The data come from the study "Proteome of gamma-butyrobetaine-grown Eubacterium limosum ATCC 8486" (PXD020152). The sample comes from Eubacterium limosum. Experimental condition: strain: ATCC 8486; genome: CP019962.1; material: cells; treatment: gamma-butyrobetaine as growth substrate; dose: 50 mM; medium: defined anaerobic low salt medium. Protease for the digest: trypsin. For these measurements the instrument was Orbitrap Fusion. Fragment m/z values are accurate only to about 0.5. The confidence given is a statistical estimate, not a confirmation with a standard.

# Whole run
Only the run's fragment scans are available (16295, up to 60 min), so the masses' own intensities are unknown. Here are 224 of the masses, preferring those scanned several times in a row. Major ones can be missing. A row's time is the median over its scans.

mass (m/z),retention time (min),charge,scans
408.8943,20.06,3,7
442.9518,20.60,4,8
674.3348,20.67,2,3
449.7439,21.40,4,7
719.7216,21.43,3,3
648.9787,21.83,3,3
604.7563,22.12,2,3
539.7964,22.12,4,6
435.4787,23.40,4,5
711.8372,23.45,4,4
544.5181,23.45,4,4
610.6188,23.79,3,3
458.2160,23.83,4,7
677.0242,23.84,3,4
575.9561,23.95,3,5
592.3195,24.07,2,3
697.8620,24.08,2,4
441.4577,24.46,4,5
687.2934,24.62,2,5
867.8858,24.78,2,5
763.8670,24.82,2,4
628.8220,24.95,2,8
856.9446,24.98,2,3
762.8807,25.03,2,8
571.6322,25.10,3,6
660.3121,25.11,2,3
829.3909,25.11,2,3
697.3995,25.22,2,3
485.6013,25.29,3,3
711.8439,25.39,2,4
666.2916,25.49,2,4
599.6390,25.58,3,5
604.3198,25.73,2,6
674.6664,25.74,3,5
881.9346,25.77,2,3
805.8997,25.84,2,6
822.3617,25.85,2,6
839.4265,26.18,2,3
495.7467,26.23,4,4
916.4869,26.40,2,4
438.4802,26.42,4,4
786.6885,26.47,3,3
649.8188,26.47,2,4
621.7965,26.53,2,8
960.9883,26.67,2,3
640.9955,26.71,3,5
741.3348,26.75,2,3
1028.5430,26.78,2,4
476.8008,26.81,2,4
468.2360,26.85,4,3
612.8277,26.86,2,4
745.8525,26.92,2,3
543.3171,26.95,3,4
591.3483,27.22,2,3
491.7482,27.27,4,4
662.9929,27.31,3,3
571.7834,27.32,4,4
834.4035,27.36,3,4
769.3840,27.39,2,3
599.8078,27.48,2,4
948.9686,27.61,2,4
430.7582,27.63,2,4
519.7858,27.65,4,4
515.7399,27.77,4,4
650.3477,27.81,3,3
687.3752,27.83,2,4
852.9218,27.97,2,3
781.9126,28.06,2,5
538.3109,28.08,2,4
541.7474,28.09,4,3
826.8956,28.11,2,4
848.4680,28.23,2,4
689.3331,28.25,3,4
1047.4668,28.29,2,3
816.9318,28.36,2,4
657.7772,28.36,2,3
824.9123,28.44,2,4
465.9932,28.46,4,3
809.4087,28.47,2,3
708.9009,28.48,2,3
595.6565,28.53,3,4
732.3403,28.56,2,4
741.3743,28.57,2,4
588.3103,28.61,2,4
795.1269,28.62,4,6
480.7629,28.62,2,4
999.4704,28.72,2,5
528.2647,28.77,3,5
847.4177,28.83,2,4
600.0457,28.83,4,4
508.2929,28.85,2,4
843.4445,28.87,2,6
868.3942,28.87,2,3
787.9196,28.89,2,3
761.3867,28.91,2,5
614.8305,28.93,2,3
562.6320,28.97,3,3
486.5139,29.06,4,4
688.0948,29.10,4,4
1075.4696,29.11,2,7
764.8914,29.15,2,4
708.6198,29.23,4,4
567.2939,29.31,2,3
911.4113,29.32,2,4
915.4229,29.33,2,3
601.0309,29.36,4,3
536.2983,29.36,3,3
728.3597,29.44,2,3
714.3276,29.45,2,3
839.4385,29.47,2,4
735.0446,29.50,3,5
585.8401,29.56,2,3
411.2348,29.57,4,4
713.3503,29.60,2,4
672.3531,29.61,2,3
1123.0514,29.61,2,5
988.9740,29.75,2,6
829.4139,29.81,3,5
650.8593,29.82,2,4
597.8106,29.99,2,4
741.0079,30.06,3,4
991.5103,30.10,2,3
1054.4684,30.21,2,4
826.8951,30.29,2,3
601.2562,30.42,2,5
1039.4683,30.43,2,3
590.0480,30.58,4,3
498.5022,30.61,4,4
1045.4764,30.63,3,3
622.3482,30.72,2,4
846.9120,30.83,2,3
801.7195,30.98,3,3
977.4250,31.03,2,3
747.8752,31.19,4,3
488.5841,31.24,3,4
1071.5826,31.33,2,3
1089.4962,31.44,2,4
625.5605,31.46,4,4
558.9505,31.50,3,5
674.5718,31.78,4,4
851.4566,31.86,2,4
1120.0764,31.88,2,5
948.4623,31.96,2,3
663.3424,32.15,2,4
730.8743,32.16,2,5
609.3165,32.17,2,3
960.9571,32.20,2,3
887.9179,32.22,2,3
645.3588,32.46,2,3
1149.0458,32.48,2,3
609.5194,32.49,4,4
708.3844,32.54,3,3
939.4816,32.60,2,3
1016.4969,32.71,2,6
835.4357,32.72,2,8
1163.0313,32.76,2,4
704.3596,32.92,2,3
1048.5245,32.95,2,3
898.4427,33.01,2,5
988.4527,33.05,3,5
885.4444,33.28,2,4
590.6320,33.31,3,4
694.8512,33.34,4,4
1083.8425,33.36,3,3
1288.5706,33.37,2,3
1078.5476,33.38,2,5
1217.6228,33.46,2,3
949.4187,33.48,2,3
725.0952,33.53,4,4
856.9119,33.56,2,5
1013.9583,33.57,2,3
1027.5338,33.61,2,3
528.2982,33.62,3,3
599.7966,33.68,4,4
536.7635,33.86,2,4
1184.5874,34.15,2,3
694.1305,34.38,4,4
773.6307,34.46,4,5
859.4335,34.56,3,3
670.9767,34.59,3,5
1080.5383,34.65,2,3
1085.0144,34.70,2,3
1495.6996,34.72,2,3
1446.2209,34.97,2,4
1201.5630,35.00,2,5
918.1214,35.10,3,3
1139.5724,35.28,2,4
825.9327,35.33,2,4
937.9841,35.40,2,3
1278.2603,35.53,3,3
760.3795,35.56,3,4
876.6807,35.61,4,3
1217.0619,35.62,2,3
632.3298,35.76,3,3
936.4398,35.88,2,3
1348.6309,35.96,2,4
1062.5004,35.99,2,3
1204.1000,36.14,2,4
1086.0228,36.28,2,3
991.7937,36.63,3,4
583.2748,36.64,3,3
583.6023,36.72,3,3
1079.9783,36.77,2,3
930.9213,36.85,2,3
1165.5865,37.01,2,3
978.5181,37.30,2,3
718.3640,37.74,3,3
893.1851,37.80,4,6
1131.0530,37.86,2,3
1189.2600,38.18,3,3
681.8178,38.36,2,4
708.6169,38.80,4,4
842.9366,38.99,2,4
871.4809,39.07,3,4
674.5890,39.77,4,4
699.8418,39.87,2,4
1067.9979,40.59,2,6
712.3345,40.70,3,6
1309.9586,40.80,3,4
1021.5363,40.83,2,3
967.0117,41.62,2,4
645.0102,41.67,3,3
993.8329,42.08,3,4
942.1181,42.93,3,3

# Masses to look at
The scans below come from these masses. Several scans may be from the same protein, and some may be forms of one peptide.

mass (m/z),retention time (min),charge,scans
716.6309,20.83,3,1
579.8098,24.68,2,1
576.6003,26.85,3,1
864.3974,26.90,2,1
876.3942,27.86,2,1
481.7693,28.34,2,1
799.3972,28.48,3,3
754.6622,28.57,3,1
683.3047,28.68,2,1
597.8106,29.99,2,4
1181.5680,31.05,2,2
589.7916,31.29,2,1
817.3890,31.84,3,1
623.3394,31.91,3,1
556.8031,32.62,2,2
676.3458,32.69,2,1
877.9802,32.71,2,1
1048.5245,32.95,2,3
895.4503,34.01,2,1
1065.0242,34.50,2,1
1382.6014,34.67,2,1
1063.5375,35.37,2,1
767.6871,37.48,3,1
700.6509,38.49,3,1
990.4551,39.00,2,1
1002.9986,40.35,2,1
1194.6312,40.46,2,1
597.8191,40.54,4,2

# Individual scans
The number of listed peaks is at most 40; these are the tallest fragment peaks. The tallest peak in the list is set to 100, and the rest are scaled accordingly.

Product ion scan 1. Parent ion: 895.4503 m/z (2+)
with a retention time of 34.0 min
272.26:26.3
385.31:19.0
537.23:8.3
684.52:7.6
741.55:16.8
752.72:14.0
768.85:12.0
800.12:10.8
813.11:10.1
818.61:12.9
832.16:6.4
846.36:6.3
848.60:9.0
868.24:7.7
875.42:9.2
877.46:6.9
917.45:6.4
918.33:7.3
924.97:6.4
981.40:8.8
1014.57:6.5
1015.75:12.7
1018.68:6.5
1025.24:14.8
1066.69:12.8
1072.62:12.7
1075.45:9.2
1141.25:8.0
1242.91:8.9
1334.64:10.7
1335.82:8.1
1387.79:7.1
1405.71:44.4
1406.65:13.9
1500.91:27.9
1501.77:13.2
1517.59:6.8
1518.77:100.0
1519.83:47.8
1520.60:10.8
Matches:
* SAIEFDDLSAGDIAIPR, 0.90
From: Hemolysin family protein (PTZ04_20145, A0ABT5UUC7)
Peak assignments:
y14: 1518.77
y14 iso1: 1519.83
b14: 1405.71
b15-H2O or y14-H2O: 1500.91
y2 or b3: 272.26
y3: 385.31
y7: 741.55
b14 iso1: 1406.65
b13: 1334.64
b13 iso1: 1335.82
y6: 684.52
b14-H2O: 1387.79

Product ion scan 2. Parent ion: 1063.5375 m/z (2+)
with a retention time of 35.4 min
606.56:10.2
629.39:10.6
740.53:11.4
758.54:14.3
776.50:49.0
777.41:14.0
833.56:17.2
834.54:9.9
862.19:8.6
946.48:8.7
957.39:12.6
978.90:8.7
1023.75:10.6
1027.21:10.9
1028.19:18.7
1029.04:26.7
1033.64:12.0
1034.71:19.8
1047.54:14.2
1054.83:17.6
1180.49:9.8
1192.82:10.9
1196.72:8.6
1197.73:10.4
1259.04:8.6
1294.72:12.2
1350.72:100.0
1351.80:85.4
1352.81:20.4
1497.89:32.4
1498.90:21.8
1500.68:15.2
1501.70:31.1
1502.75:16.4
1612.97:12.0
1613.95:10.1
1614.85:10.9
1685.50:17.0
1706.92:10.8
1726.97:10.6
Matches:
* GLTEIDFPGYSIGGLSVGESK, 0.99
From: Queuine tRNA-ribosyltransferase (tgt, A0AAC9W301)
Peak assignments:
y14 or b13: 1350.72
y8 or b7: 776.50
y15: 1497.89
y15 iso1: 1498.90
precursor-H2O++: 1054.83
y9: 833.56
y8-H2O or b7-H2O: 758.54
y11: 1033.64
y16: 1612.97
y15-H2O++: 740.53
b17: 1706.92
b6: 629.39
y6: 606.56
y16 iso1: 1613.95
y9 iso1: 834.54
y19++: 978.90
y10: 946.48
y12: 1196.72

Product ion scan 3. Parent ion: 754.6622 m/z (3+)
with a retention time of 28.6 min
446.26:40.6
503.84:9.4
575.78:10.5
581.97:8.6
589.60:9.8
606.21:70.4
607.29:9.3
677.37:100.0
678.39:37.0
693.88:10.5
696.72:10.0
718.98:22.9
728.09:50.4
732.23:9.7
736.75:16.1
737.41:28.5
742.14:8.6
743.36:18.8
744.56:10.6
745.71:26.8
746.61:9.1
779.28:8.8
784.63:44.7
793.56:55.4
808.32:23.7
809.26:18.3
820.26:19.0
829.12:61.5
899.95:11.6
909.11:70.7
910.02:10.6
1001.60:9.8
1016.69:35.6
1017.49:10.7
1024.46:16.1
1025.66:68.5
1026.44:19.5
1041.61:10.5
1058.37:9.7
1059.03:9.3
Matches:
* VLN(deam)GEHVDIMEDTMAC(cam)PSDK, 0.75
From: Phosphomethylpyrimidine synthase (thiC, A0AAC9QU88), if the peptide is right
Peak assignments:
y6 or b12++: 677.37
b16++: 909.11
y5: 606.21
y18++: 1025.66
b15++: 829.12
b14++: 793.56
b13++: 728.09
y4: 446.26
y7: 808.32
b13-H2O++: 718.98
y9: 1024.46
b16-H2O++: 899.95
b19++: 1058.37
y5 iso1: 607.29

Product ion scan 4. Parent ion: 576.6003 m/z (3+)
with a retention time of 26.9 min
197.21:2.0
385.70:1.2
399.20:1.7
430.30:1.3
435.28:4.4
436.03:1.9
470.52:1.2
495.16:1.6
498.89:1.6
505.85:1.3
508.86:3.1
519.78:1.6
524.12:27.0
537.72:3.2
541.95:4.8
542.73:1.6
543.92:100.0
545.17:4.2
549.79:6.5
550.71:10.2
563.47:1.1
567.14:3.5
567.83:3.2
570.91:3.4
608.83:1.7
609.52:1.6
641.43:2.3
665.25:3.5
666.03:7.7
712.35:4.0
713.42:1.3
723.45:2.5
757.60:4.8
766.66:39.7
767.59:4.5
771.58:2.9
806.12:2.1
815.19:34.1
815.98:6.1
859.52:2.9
Matches:
* VPSDIGYHFAYNC(cam)GK, 0.99
From: DNA processing protein DprA (B2M23_17780, A0AAC9W421)
Peak assignments:
y14+++: 543.92
y13++: 766.66
y14++: 815.19
y13-H2O++: 757.60
b8++: 435.28
y6: 712.35
precursor-H2O+++: 570.91
b9++: 508.86
y7: 859.52
y5: 641.43
y14-H2O++: 806.12
y6 iso1: 713.42

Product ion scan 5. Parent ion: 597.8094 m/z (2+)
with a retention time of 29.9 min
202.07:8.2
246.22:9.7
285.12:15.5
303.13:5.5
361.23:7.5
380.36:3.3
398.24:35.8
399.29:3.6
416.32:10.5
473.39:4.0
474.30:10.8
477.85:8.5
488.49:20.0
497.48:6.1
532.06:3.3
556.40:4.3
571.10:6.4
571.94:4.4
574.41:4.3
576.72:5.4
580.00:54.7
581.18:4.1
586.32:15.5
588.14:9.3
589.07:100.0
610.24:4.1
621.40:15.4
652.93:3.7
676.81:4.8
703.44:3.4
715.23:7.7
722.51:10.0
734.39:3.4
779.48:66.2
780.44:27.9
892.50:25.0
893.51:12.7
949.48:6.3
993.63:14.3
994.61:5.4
Matches:
* NSTIGTFLDAR, 0.99
From: DNA processing protein DprA (B2M23_17780, A0AAC9W421)
Peak assignments:
precursor-H2O++: 589.07
y7: 779.48
b4-H2O: 398.24
y7 iso1: 780.44
y8: 892.50
y9-H2O++: 488.49
b3-H2O: 285.12
y5: 621.40
y9: 993.63
y8 iso1: 893.51
y4: 474.30
b4: 416.32
y6: 722.51
y2: 246.22
b2: 202.07
y3: 361.23
b9: 949.48
y9++: 497.48
b3: 303.13
y9 iso1: 994.61
b6-H2O: 556.40
b6: 574.41
b5: 473.39
b7-H2O: 703.44

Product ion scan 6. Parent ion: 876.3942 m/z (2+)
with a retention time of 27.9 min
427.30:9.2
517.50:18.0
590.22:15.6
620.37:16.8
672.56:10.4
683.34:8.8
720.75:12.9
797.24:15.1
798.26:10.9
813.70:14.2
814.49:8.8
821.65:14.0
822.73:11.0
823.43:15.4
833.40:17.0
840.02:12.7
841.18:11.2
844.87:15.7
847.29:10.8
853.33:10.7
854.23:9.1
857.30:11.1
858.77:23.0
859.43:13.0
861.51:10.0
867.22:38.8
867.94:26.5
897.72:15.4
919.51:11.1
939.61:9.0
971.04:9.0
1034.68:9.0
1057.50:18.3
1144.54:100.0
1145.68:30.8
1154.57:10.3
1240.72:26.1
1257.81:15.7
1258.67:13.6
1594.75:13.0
Matches:
* MYSLISDESQNSYSK, 0.90
From: Penicillin-binding transpeptidase domain-containing protein (PTZ04_07860, A0ABT5UNA4)
Peak assignments:
y10: 1144.54
precursor-H2O++: 867.22
y10 iso1: 1145.68
y11-NH3 or a11: 1240.72
y9: 1057.50
y11: 1257.81
y7: 813.70
y11 iso1: 1258.67
b10: 1154.57
b8: 939.61

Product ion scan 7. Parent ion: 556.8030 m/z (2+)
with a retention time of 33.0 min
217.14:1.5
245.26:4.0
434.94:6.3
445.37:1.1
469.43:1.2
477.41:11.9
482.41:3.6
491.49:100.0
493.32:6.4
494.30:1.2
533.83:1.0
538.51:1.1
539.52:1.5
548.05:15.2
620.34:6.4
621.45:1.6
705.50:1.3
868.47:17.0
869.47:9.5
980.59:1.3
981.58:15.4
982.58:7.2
Matches:
* LHELPDYLL, 0.99
From: Colicin import membrane protein (B2M23_06215, A0AAC9W2M7)
Peak assignments:
b8++ or y8-H2O++: 491.49
b7: 868.47
b8: 981.58
precursor-H2O++: 548.05
b7 iso1: 869.47
b8 iso1: 982.58
y5: 620.34
b4: 493.32
b7++: 434.94
y2: 245.26
b8-H2O++: 482.41
y5 iso1: 621.45
b6: 705.50
b4 iso1: 494.30

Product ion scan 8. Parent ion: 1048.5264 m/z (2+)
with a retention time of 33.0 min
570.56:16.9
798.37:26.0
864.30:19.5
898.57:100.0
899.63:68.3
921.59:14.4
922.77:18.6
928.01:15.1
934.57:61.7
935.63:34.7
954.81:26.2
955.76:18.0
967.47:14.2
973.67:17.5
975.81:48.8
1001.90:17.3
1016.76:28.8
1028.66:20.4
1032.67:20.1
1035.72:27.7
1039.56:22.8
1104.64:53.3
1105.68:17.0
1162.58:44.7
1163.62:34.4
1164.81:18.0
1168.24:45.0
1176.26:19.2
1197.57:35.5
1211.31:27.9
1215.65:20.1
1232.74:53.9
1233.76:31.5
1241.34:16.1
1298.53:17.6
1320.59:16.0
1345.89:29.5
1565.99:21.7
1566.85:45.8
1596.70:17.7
Matches:
* TSQLTGYIQGISAEELEEK, 0.90
From: Penicillin-binding transpeptidase domain-containing protein (PTZ04_07860, A0ABT5UNA4)
Peak assignments:
y8: 934.57
y11: 1232.74
y10: 1104.64
b11: 1162.58
y8 iso1: 935.63
b11 iso1: 1163.62
y11 iso1: 1233.76
y12: 1345.89
y17++: 954.81
precursor-H2O++: 1039.56
y14: 1565.99
b10-NH3: 1032.67
y11-NH3: 1215.65
y10 iso1: 1105.68
b6-H2O: 570.56
b13: 1320.59

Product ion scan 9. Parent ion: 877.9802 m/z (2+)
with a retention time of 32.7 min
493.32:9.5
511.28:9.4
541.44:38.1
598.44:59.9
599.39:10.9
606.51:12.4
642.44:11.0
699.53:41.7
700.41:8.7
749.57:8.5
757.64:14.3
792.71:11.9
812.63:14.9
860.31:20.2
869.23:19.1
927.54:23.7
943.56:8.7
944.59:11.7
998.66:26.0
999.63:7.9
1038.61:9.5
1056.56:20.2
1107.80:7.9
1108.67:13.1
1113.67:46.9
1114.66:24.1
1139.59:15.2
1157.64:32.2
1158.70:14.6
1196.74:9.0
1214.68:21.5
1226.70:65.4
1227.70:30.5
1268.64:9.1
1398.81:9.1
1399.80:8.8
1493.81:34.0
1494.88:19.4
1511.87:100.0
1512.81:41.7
Matches:
* GLSTGILDADITGPSIPK, 0.99
From: Iron-sulfur cluster carrier protein (B2M23_16630, A0AAC9QWX4)
Peak assignments:
b16: 1511.87
y12: 1226.70
y6: 598.44
y11: 1113.67
y7: 699.53
b16 iso1: 1512.81
y5: 541.44
b16-H2O: 1493.81
b12: 1157.64
y12 iso1: 1227.70
y10: 998.66
y11 iso1: 1114.66
y9: 927.54
b13: 1214.68
b11: 1056.56
b16-H2O iso1: 1494.88
precursor-H2O++: 869.23
b12-H2O: 1139.59
y8: 812.63
b12 iso1: 1158.70
b8: 757.64
b7: 642.44
y6 iso1: 599.39
b11-H2O: 1038.61
b6-H2O: 511.28
b15: 1398.81
b13-H2O: 1196.74
b15 iso1: 1399.80
y7 iso1: 700.41
b10: 943.56
y15++: 749.57
y10 iso1: 999.63

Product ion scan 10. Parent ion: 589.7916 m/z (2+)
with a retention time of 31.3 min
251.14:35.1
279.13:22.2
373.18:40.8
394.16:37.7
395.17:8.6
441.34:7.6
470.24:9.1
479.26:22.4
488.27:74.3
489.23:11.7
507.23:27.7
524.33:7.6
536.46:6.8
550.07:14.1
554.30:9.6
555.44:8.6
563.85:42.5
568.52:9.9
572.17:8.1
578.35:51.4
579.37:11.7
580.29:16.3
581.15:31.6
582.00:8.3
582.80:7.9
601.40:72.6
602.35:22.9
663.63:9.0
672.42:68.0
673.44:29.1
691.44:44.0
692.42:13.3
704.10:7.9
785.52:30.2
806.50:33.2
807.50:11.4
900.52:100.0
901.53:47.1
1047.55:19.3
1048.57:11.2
Matches:
* MFDLAIDPEK, 0.99
From: Phosphomethylpyrimidine synthase (thiC, A0AAC9QU88)
Peak assignments:
y8: 900.52
y4: 488.27
y5: 601.40
y6: 672.42
b5: 578.35
y8 iso1: 901.53
b6: 691.44
y3: 373.18
b3: 394.16
a2: 251.14
b7: 806.50
precursor-H2O++: 581.15
y7: 785.52
y6 iso1: 673.44
b4: 507.23
y5 iso1: 602.35
a4: 479.26
b2: 279.13
y9: 1047.55
b6 iso1: 692.42
b5 iso1: 579.37
b7 iso1: 807.50
y9 iso1: 1048.57
y4-H2O: 470.24
b3 iso1: 395.17
y9++: 524.33

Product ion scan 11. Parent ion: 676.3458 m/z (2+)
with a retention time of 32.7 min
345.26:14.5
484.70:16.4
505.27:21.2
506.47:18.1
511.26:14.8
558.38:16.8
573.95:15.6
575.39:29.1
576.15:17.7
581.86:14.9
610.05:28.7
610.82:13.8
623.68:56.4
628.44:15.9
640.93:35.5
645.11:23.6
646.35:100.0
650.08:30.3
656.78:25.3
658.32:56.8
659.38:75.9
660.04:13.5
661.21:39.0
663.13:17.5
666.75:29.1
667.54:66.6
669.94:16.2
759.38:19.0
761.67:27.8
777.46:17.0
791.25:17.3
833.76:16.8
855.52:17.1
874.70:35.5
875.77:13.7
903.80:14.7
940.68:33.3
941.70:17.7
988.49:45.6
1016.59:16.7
Matches:
* YSLNDIATELGR, 0.99
From: Uncharacterized protein (B2M23_00040, A0AAC9QQV0)
Peak assignments:
y6: 646.35
precursor-H2O++: 667.54
y9: 988.49
y8: 874.70
y5: 575.39
y7 or b7-H2O: 759.38
b7: 777.46
y5-NH3: 558.38
y6-H2O: 628.44
y3: 345.26
y8 iso1: 875.77

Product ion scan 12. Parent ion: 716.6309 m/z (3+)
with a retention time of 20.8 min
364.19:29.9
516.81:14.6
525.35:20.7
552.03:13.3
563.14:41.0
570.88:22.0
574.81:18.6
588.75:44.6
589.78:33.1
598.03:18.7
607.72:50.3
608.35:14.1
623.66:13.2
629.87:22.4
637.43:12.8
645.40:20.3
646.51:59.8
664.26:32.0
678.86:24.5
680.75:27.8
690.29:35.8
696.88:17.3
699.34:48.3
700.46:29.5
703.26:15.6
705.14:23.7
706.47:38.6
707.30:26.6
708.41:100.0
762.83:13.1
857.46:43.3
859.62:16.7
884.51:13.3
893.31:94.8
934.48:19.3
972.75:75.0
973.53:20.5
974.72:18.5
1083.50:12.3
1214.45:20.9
Matches:
* YRAESTPENQDTC(cam)TMC(cam)GK, 0.90
From: Phosphomethylpyrimidine synthase (thiC, A0AAC9QU88)
Peak assignments:
b6: 708.41
b15++: 893.31
b16++ or y8: 972.75
b11++: 646.51
y10++: 607.72
b10++: 588.75
y7: 857.46
y3: 364.19
y10: 1214.45
b8: 934.48
b12++: 696.88
b11-H2O++: 637.43
y9-NH3: 1083.50

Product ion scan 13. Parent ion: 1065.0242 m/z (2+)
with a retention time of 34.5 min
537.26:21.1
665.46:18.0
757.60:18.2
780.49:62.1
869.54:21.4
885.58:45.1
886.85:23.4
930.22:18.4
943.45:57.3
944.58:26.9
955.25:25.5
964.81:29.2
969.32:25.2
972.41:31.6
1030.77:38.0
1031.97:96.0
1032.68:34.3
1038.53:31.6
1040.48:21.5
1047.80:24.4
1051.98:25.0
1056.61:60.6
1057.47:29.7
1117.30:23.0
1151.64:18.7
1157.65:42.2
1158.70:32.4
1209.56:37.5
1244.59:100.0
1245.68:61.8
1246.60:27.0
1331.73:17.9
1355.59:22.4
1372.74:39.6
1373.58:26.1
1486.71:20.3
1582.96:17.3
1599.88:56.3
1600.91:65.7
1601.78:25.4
Matches:
* TTIDVNLQSTLYDQFAGDK, 0.99
From: Penicillin-binding transpeptidase domain-containing protein (PTZ04_07860, A0ABT5UNA4)
Peak assignments:
y11: 1244.59
y14 iso1: 1600.91
y7: 780.49
y11 iso1: 1245.68
y9: 1056.61
y8: 943.45
y14: 1599.88
b8: 885.58
y10: 1157.65
y12: 1372.74
y10 iso1: 1158.70
y9 iso1: 1057.47
y8 iso1: 944.58
y12 iso1: 1373.58
y17-H2O++: 955.25
y5: 537.26
b7: 757.60
y6: 665.46
b12-H2O: 1331.73

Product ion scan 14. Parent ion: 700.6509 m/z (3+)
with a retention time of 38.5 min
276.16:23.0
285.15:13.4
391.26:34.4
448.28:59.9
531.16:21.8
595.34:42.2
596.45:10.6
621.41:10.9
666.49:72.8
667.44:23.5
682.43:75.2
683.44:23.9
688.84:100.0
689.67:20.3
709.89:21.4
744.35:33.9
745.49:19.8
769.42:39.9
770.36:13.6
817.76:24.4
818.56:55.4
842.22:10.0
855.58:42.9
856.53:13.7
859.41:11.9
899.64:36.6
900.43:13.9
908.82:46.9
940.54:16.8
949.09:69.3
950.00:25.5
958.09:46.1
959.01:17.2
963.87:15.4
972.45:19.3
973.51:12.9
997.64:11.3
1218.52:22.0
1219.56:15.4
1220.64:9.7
Matches:
* NAVDMGAEAIMDLSSFGDTR, 0.99
From: Phosphomethylpyrimidine synthase (thiC, A0AAC9QU88)
Peak assignments:
y6: 682.43
b13++: 666.49
y18-H2O++: 949.09
y4: 448.28
y17++: 908.82
y18++: 958.09
b17++: 855.58
y5: 595.34
y7: 769.42
y17-H2O++: 899.64
y3: 391.26
b15-H2O++: 744.35
y6 iso1: 683.44
y2: 276.16
b12: 1218.52
b5: 531.16
b14++: 709.89
b10: 972.45
b19++: 963.87
b12 iso1: 1219.56
b3: 285.15
b10 iso1: 973.51
b9: 859.41
y9: 997.64
y11++: 621.41
y5 iso1: 596.45

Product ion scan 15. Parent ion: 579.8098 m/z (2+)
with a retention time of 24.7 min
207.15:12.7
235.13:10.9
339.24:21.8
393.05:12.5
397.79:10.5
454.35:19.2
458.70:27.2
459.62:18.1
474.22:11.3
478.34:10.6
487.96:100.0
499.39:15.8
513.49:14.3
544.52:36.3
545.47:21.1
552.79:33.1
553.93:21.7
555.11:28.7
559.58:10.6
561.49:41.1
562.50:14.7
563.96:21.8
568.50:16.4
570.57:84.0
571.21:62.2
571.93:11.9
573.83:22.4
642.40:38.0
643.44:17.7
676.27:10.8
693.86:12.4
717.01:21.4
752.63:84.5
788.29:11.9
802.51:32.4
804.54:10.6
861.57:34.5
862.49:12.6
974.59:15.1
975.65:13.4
Matches:
* IALGQDSGIER, 0.99
From: 50S ribosomal protein L7 (B2M23_05735, A0AAC9QSU3)
Peak assignments:
y9++: 487.96
precursor-H2O++: 570.57
y5: 561.49
y8: 861.57
y9: 974.59
y5 iso1: 562.50
y8 iso1: 862.49
y4: 474.22
y6: 676.27
y7: 804.54

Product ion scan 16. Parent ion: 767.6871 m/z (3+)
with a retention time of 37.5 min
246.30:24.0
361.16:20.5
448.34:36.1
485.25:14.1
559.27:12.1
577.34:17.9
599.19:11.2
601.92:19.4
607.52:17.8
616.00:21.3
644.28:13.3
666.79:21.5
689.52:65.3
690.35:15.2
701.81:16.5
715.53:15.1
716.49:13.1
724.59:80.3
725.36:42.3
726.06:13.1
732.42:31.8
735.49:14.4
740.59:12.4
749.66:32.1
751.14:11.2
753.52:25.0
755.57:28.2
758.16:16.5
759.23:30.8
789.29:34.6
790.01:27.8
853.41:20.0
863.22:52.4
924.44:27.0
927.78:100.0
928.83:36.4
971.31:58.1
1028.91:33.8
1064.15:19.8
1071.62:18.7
Matches:
* TDEGGESKLEALFAEFESDAR, 0.99
From: Uncharacterized protein (B2M23_00040, A0AAC9QQV0)
Peak assignments:
b17++: 927.78
y6: 724.59
b13++: 689.52
b18++: 971.31
b16++: 863.22
y4: 448.34
b15++: 789.29
b19++: 1028.91
y13++: 749.66
y8: 924.44
y2: 246.30
b12++: 616.00
y3: 361.16
y7: 853.41
b20++: 1064.15
y9: 1071.62
y5: 577.34
y13-H2O++: 740.59
b11++ or y5-H2O: 559.27

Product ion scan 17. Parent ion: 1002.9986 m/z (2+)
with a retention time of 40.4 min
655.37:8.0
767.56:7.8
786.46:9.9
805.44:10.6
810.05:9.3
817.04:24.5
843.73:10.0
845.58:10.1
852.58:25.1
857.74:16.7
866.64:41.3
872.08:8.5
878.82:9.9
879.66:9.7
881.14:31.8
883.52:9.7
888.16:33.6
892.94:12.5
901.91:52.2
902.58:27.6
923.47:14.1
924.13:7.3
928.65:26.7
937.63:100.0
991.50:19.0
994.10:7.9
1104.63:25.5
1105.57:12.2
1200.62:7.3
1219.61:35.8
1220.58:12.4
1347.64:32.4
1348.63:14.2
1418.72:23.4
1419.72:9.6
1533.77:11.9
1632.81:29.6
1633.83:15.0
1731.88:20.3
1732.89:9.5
Matches:
* IEDFKGDWLDGAADVVAAL, 0.99
From: Iron-sulfur cluster carrier protein (B2M23_16630, A0AAC9QWX4)
Peak assignments:
b18++ or y18-H2O++: 937.63
b17++: 901.91
b16++: 866.64
b10: 1219.61
b12: 1347.64
b15: 1632.81
b9: 1104.63
b15++: 817.04
b13: 1418.72
b16: 1731.88
b8: 991.50
b15 iso1: 1633.83
b12 iso1: 1348.63
b10 iso1: 1220.58
b9 iso1: 1105.57
b14: 1533.77
b7: 805.44
y9: 786.46
y10-H2O: 883.52
b13 iso1: 1419.72
b16 iso1: 1732.89
precursor-H2O++: 994.10
b14++: 767.56
y12: 1200.62

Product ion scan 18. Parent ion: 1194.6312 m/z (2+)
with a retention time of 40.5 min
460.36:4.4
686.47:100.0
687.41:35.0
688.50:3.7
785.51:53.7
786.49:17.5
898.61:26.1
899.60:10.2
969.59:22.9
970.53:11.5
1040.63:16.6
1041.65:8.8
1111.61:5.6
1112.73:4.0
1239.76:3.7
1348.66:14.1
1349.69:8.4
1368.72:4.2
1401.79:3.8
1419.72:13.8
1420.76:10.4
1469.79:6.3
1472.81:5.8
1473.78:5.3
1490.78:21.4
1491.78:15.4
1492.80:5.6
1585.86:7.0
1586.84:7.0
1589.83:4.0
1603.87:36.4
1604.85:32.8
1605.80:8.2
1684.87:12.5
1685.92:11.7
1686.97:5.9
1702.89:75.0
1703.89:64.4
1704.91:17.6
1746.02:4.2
Matches:
* EETAVIYITEQAAALVPEAIEK, 0.99
From: V-type ATP synthase subunit F (B2M23_17665, A0AAC9QXC4)
Peak assignments:
y6: 686.47
b16: 1702.89
b16 iso1: 1703.89
y7: 785.51
b15: 1603.87
y6 iso1: 687.41
b15 iso1: 1604.85
y8: 898.61
y9: 969.59
b14: 1490.78
y7 iso1: 786.49
y10: 1040.63
b14 iso1: 1491.78
b12: 1348.66
b13: 1419.72
b16-H2O: 1684.87
y9 iso1: 970.53
b13 iso1: 1420.76
y8 iso1: 899.60
y10 iso1: 1041.65
b12 iso1: 1349.69
b15-H2O: 1585.86
y14: 1469.79
b14-H2O: 1472.81
y11: 1111.61
y4: 460.36
y16: 1746.02
y13: 1368.72
y11 iso1: 1112.73
b13-H2O: 1401.79
y12: 1239.76

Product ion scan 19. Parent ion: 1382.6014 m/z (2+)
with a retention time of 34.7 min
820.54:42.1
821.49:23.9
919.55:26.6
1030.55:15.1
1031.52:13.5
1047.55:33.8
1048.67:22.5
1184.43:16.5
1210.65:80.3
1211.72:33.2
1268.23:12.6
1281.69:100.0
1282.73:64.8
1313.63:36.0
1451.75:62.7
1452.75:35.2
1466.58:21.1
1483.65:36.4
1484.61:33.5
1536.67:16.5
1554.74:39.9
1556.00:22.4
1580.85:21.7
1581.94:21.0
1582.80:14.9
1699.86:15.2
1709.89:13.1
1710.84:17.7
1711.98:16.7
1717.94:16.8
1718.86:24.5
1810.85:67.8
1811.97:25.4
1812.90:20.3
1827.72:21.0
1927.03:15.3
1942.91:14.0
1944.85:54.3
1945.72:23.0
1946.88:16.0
Matches:
* SDVDGYDAMTEEGIAYQVGNMEEIK, 0.90
From: DNA processing protein DprA (B2M23_17780, A0AAC9W421)
Peak assignments:
y11: 1281.69
y10: 1210.65
y16: 1810.85
y11 iso1: 1282.73
y13: 1451.75
b18: 1944.85
y7: 820.54
b15: 1554.74
b14: 1483.65
b12: 1313.63
y13 iso1: 1452.75
y9: 1047.55
b14 iso1: 1484.61
y10 iso1: 1211.72
y8: 919.55
y16 iso1: 1811.97
y7 iso1: 821.49
b18 iso1: 1945.72
y9 iso1: 1048.67
y14: 1580.85
b17-H2O: 1827.72
y14 iso1: 1581.94
b15-H2O: 1536.67
b11: 1184.43
y9-NH3: 1030.55
y15: 1709.89

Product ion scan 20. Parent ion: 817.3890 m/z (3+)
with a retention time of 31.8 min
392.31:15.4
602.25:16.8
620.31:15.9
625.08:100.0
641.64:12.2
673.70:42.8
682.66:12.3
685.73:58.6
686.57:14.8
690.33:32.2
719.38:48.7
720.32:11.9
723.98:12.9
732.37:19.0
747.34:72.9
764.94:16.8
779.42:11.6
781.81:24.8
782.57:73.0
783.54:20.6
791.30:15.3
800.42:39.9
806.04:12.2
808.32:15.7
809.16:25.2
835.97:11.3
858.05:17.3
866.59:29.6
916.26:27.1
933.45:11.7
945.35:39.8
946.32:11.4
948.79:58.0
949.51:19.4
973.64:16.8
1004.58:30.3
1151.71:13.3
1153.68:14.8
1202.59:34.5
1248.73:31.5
Matches:
* EQHSTINYNDPFGEVVDISASK, 0.90
From: Circadian input-output histidine kinase CikA (B2M23_02665, A0AAC9QRR0)
Peak assignments:
y12++: 625.08
y7: 719.38
b10: 1202.59
y12: 1248.73
y10: 1004.58
b15++: 866.59
b16++: 916.26
b17++ or b8: 973.64
y6: 620.31
y4: 392.31
y11: 1151.71
b12++: 723.98
y13++: 682.66
y7 iso1: 720.32

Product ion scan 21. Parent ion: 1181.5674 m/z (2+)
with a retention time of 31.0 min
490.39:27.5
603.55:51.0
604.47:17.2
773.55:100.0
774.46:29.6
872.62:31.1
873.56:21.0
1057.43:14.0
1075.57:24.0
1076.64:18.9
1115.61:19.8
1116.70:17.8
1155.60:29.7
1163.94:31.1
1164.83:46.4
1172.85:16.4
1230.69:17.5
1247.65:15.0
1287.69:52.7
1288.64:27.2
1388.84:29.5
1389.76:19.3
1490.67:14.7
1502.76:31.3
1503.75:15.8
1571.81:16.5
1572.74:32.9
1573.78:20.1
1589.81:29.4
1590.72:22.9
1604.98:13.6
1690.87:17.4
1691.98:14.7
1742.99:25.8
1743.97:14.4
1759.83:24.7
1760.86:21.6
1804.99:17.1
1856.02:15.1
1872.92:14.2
Matches:
* VLTDENSTNTGDNEVGIIDDLK, 0.99
From: Colicin import membrane protein (B2M23_06215, A0AAC9W2M7)
Peak assignments:
y7: 773.55
y12: 1287.69
y5: 603.55
b15-NH3: 1572.74
y14: 1502.76
y8: 872.62
y7 iso1: 774.46
y13: 1388.84
b15: 1589.81
y4: 490.39
y12 iso1: 1288.64
b17-NH3: 1742.99
b17: 1759.83
b10: 1075.57
b15 iso1: 1590.72
b17 iso1: 1760.86
y8 iso1: 873.56
b15-NH3 iso1: 1573.78
y10: 1115.61
y13 iso1: 1389.76
b10 iso1: 1076.64
y11: 1230.69
y16: 1690.87
y5 iso1: 604.47
y17: 1804.99
b15-H2O: 1571.81
precursor-H2O++: 1172.85
y14 iso1: 1503.75
b18-NH3: 1856.02
b12: 1247.65
b14: 1490.67
y16 iso1: 1691.98
b17-NH3 iso1: 1743.97
b18: 1872.92
b10-H2O: 1057.43

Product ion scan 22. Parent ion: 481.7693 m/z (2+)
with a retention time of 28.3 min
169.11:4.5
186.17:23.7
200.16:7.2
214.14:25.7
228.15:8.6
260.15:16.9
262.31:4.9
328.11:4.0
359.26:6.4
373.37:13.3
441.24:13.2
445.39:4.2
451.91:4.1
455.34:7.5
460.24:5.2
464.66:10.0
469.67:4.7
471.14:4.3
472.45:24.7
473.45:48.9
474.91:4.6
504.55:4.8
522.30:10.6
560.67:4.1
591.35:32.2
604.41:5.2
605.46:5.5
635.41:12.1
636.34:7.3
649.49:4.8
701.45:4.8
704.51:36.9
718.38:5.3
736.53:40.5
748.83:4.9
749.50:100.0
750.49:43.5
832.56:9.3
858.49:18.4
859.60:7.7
Matches:
* NVNLFIDK, 0.99
From: Cell division ATP-binding protein FtsE (ftsE, A0AAC9QW66)
Peak assignments:
y6: 749.50
y6 iso1: 750.49
b2: 214.14
a2: 186.17
b4: 441.24
y5: 635.41
y4: 522.30
b6: 701.45
b3: 328.11

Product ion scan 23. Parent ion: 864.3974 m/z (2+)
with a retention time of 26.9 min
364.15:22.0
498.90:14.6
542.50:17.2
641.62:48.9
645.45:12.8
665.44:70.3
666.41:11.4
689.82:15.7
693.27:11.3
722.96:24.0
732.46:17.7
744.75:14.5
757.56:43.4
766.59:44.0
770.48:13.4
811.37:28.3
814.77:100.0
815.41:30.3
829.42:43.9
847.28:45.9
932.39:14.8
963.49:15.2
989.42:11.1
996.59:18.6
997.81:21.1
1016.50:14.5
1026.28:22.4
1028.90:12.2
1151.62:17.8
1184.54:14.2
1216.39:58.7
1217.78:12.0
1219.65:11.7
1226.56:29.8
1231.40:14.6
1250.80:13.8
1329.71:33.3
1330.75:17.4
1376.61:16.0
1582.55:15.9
The same neutral mass as scan 4, at another charge and at about the same time. Recurring here: that scan's y5, y13++ and y14++.
Matches:
* VPSDIGYHFAYNC(cam)GK, 0.99
From: DNA processing protein DprA (B2M23_17780, A0AAC9W421)
Peak assignments:
y14++: 814.77
y11++: 665.44
y10: 1216.39
y5: 641.62
y13++: 766.59
y13-H2O++: 757.56
y11: 1329.71
y12++: 722.96
y3: 364.15
y8: 996.59
b7: 732.46
y11 iso1: 1330.75
y8++: 498.90
b9: 1016.50
b11: 1250.80

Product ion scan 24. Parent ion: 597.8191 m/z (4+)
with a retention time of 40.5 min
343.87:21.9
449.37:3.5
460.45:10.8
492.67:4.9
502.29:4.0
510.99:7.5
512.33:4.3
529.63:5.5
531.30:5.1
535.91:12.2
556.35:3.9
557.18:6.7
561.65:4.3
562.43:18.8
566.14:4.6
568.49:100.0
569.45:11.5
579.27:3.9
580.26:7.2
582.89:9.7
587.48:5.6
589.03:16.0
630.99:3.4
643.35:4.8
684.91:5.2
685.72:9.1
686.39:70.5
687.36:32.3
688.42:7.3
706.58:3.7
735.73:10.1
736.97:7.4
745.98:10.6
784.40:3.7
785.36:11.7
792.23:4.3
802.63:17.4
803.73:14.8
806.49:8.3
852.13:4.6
Matches:
* EETAVIYITEQAAALVPEAIEK, 0.90
From: V-type ATP synthase subunit F (B2M23_17665, A0AAC9QXC4)
Peak assignments:
y6: 686.39
y6 iso1: 687.36
y6++: 343.87
b15++: 802.63
y7: 785.36
y4 or b8++: 460.45
b14++: 745.98
y14++: 735.73
b7: 806.49
y13++: 684.91
b6: 643.35
b16++: 852.13
y15++: 792.23
y11++: 556.35

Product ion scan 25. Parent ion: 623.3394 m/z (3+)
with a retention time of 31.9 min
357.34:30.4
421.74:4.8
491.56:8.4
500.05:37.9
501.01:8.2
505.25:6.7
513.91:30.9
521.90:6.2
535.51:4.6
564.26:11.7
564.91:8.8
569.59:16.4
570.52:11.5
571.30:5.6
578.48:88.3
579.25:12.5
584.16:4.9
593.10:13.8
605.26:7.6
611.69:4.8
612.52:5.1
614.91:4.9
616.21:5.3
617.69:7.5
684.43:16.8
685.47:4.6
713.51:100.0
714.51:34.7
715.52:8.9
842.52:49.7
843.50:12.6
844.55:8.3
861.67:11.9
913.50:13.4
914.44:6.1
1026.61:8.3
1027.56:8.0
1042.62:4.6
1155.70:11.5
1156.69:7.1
Matches:
* AKEELLDNIEPQDLLK, 0.99
From: ATP-dependent Clp protease ATP-binding subunit ClpX (clpX, A0AAC9QTQ1)
Peak assignments:
y6: 713.51
b10++: 578.48
y7: 842.52
y6 iso1: 714.51
b9++: 513.91
y6++: 357.34
b6: 684.43
b10-H2O++: 569.59
y10++: 593.10
b8: 913.50
y7 iso1: 843.50
b15++: 861.67
b10: 1155.70
b9: 1026.61
b10 iso1: 1156.69
b8 iso1: 914.44
y7++: 421.74
b6 iso1: 685.47
y9++: 535.51

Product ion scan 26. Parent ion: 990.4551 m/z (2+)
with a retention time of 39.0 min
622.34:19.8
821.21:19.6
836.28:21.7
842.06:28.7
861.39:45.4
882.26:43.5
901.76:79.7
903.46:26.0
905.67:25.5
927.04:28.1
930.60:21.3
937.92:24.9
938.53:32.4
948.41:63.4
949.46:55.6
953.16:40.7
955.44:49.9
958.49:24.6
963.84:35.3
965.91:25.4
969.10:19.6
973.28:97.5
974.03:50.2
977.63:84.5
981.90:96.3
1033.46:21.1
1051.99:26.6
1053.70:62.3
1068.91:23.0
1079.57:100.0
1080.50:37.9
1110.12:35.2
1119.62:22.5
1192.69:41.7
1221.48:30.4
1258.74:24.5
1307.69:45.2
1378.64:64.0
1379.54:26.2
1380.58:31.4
Matches: none found

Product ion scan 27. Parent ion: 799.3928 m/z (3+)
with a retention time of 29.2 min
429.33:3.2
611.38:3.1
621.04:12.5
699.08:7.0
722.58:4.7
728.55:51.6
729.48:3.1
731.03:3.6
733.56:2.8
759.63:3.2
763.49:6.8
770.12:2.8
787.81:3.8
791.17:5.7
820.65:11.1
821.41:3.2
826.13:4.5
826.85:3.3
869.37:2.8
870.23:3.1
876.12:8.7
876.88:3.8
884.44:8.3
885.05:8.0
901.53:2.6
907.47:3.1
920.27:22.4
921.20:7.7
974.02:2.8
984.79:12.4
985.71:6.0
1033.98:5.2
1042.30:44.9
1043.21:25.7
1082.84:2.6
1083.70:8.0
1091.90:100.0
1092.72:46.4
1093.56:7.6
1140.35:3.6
Matches:
* TIVDEAQNEGVLDEHESELIR, 0.99
From: Hemolysin family protein (PTZ04_20145, A0ABT5UUC7)
Peak assignments:
y19++: 1091.90
y18++: 1042.30
y16++: 920.27
y10++: 621.04
y17++: 984.79
y14++: 820.65
y15++: 884.44
y12++: 699.08
y13++: 763.49
b15++: 826.13
b4: 429.33
b6-H2O: 611.38

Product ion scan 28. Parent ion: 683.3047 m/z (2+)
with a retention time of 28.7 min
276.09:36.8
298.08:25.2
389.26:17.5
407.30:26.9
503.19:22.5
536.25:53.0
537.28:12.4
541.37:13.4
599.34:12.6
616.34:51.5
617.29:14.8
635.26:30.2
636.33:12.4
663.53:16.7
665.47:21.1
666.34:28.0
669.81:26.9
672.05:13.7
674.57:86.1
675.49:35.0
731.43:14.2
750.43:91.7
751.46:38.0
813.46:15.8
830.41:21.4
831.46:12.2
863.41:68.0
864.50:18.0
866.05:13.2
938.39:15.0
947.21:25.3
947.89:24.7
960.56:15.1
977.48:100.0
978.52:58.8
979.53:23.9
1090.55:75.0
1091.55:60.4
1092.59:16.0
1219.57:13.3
Matches:
* DC(cam)LNLDVEMEK, 0.99
From: Phosphomethylpyrimidine synthase (thiC, A0AAC9QU88)
Peak assignments:
y8: 977.48
y6: 750.43
precursor-H2O++: 674.57
y9: 1090.55
y7: 863.41
y9 iso1: 1091.55
y8 iso1: 978.52
y4: 536.25
b5: 616.34
y6 iso1: 751.46
b2 or y2: 276.09
y5: 635.26
y3: 407.30
b4: 503.19
b7: 830.41
y7 iso1: 864.50
b3 or y3-H2O: 389.26
b7-NH3: 813.46
b6: 731.43
b10: 1219.57
b5-NH3: 599.34
y4 iso1: 537.28
y5 iso1: 636.33
b7 iso1: 831.46

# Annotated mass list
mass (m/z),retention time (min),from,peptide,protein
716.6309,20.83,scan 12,YRAESTPENQDTC(cam)TMC(cam)GK,thiC
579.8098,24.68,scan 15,IALGQDSGIER,50S ribosomal protein L7 (A0AAC9QSU3)
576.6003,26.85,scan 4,VPSDIGYHFAYNC(cam)GK,DNA processing protein DprA (A0AAC9W421)
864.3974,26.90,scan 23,VPSDIGYHFAYNC(cam)GK,DNA processing protein DprA (A0AAC9W421)
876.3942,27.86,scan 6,MYSLISDESQNSYSK,Penicillin-binding transpeptidase domain-containing protein (A0ABT5UNA4)
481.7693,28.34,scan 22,NVNLFIDK,ftsE
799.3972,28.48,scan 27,TIVDEAQNEGVLDEHESELIR,Hemolysin family protein (A0ABT5UUC7)
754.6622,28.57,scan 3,VLN(deam)GEHVDIMEDTMAC(cam)PSDK (uncertain),"thiC, if the peptide is right"
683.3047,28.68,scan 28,DC(cam)LNLDVEMEK,thiC
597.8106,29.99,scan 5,NSTIGTFLDAR,DNA processing protein DprA (A0AAC9W421)
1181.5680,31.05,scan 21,VLTDENSTNTGDNEVGIIDDLK,Colicin import membrane protein (A0AAC9W2M7)
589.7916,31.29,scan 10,MFDLAIDPEK,thiC
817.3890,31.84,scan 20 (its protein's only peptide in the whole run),EQHSTINYNDPFGEVVDISASK,Circadian input-output histidine kinase CikA (A0AAC9QRR0) (rests on one peptide)
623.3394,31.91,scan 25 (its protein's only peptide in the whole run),AKEELLDNIEPQDLLK,clpX (rests on one peptide)
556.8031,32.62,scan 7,LHELPDYLL,Colicin import membrane protein (A0AAC9W2M7)
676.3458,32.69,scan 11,YSLNDIATELGR,Uncharacterized protein (A0AAC9QQV0)
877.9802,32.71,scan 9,GLSTGILDADITGPSIPK,Iron-sulfur cluster carrier protein (A0AAC9QWX4)
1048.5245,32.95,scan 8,TSQLTGYIQGISAEELEEK,Penicillin-binding transpeptidase domain-containing protein (A0ABT5UNA4)
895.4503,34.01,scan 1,SAIEFDDLSAGDIAIPR,Hemolysin family protein (A0ABT5UUC7)
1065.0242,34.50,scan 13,TTIDVNLQSTLYDQFAGDK,Penicillin-binding transpeptidase domain-containing protein (A0ABT5UNA4)
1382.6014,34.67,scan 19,SDVDGYDAMTEEGIAYQVGNMEEIK,DNA processing protein DprA (A0AAC9W421)
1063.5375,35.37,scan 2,GLTEIDFPGYSIGGLSVGESK,tgt
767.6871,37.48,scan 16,TDEGGESKLEALFAEFESDAR,Uncharacterized protein (A0AAC9QQV0)
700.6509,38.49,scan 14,NAVDMGAEAIMDLSSFGDTR,thiC
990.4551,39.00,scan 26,no label,-
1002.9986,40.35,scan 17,IEDFKGDWLDGAADVVAAL,Iron-sulfur cluster carrier protein (A0AAC9QWX4)
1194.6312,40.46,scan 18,EETAVIYITEQAAALVPEAIEK,V-type ATP synthase subunit F (A0AAC9QXC4)
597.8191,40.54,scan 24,EETAVIYITEQAAALVPEAIEK,V-type ATP synthase subunit F (A0AAC9QXC4)

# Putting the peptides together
- Scans 1 and 27: 2 peptides of Hemolysin family protein (PTZ04_20145, A0ABT5UUC7). These scans cover residues 171-208 of its 420 residues.
- Scans 4, 5, 19 and 23: 3 peptides of DNA processing protein DprA (B2M23_17780, A0AAC9W421). These scans cover residues 55-65, 125-139 and 264-288 of its 296 residues.
- Scans 6, 8 and 13: 3 peptides of Penicillin-binding transpeptidase domain-containing protein (PTZ04_07860, A0ABT5UNA4). These scans cover residues 60-74, 272-290 and 351-369 of its 692 residues.
- Scans 7 and 21: 2 peptides of Colicin import membrane protein (B2M23_06215, A0AAC9W2M7). These scans cover residues 28-49 and 318-326 of its 326 residues.
- Scans 9 and 17: 2 peptides of Iron-sulfur cluster carrier protein (B2M23_16630, A0AAC9QWX4). These scans cover residues 68-85 and 260-278 of its 278 residues.
- Scans 10, 12, 14 and 28: 4 peptides of Phosphomethylpyrimidine synthase (thiC, A0AAC9QU88). These scans cover residues 76-86, 89-108, 385-394 and 398-415 of its 444 residues. Scan 3 may belong here too.
- Scans 11 and 16: 2 peptides of Uncharacterized protein (B2M23_00040, A0AAC9QQV0). These scans cover residues 6-17 and 105-125 of its 125 residues.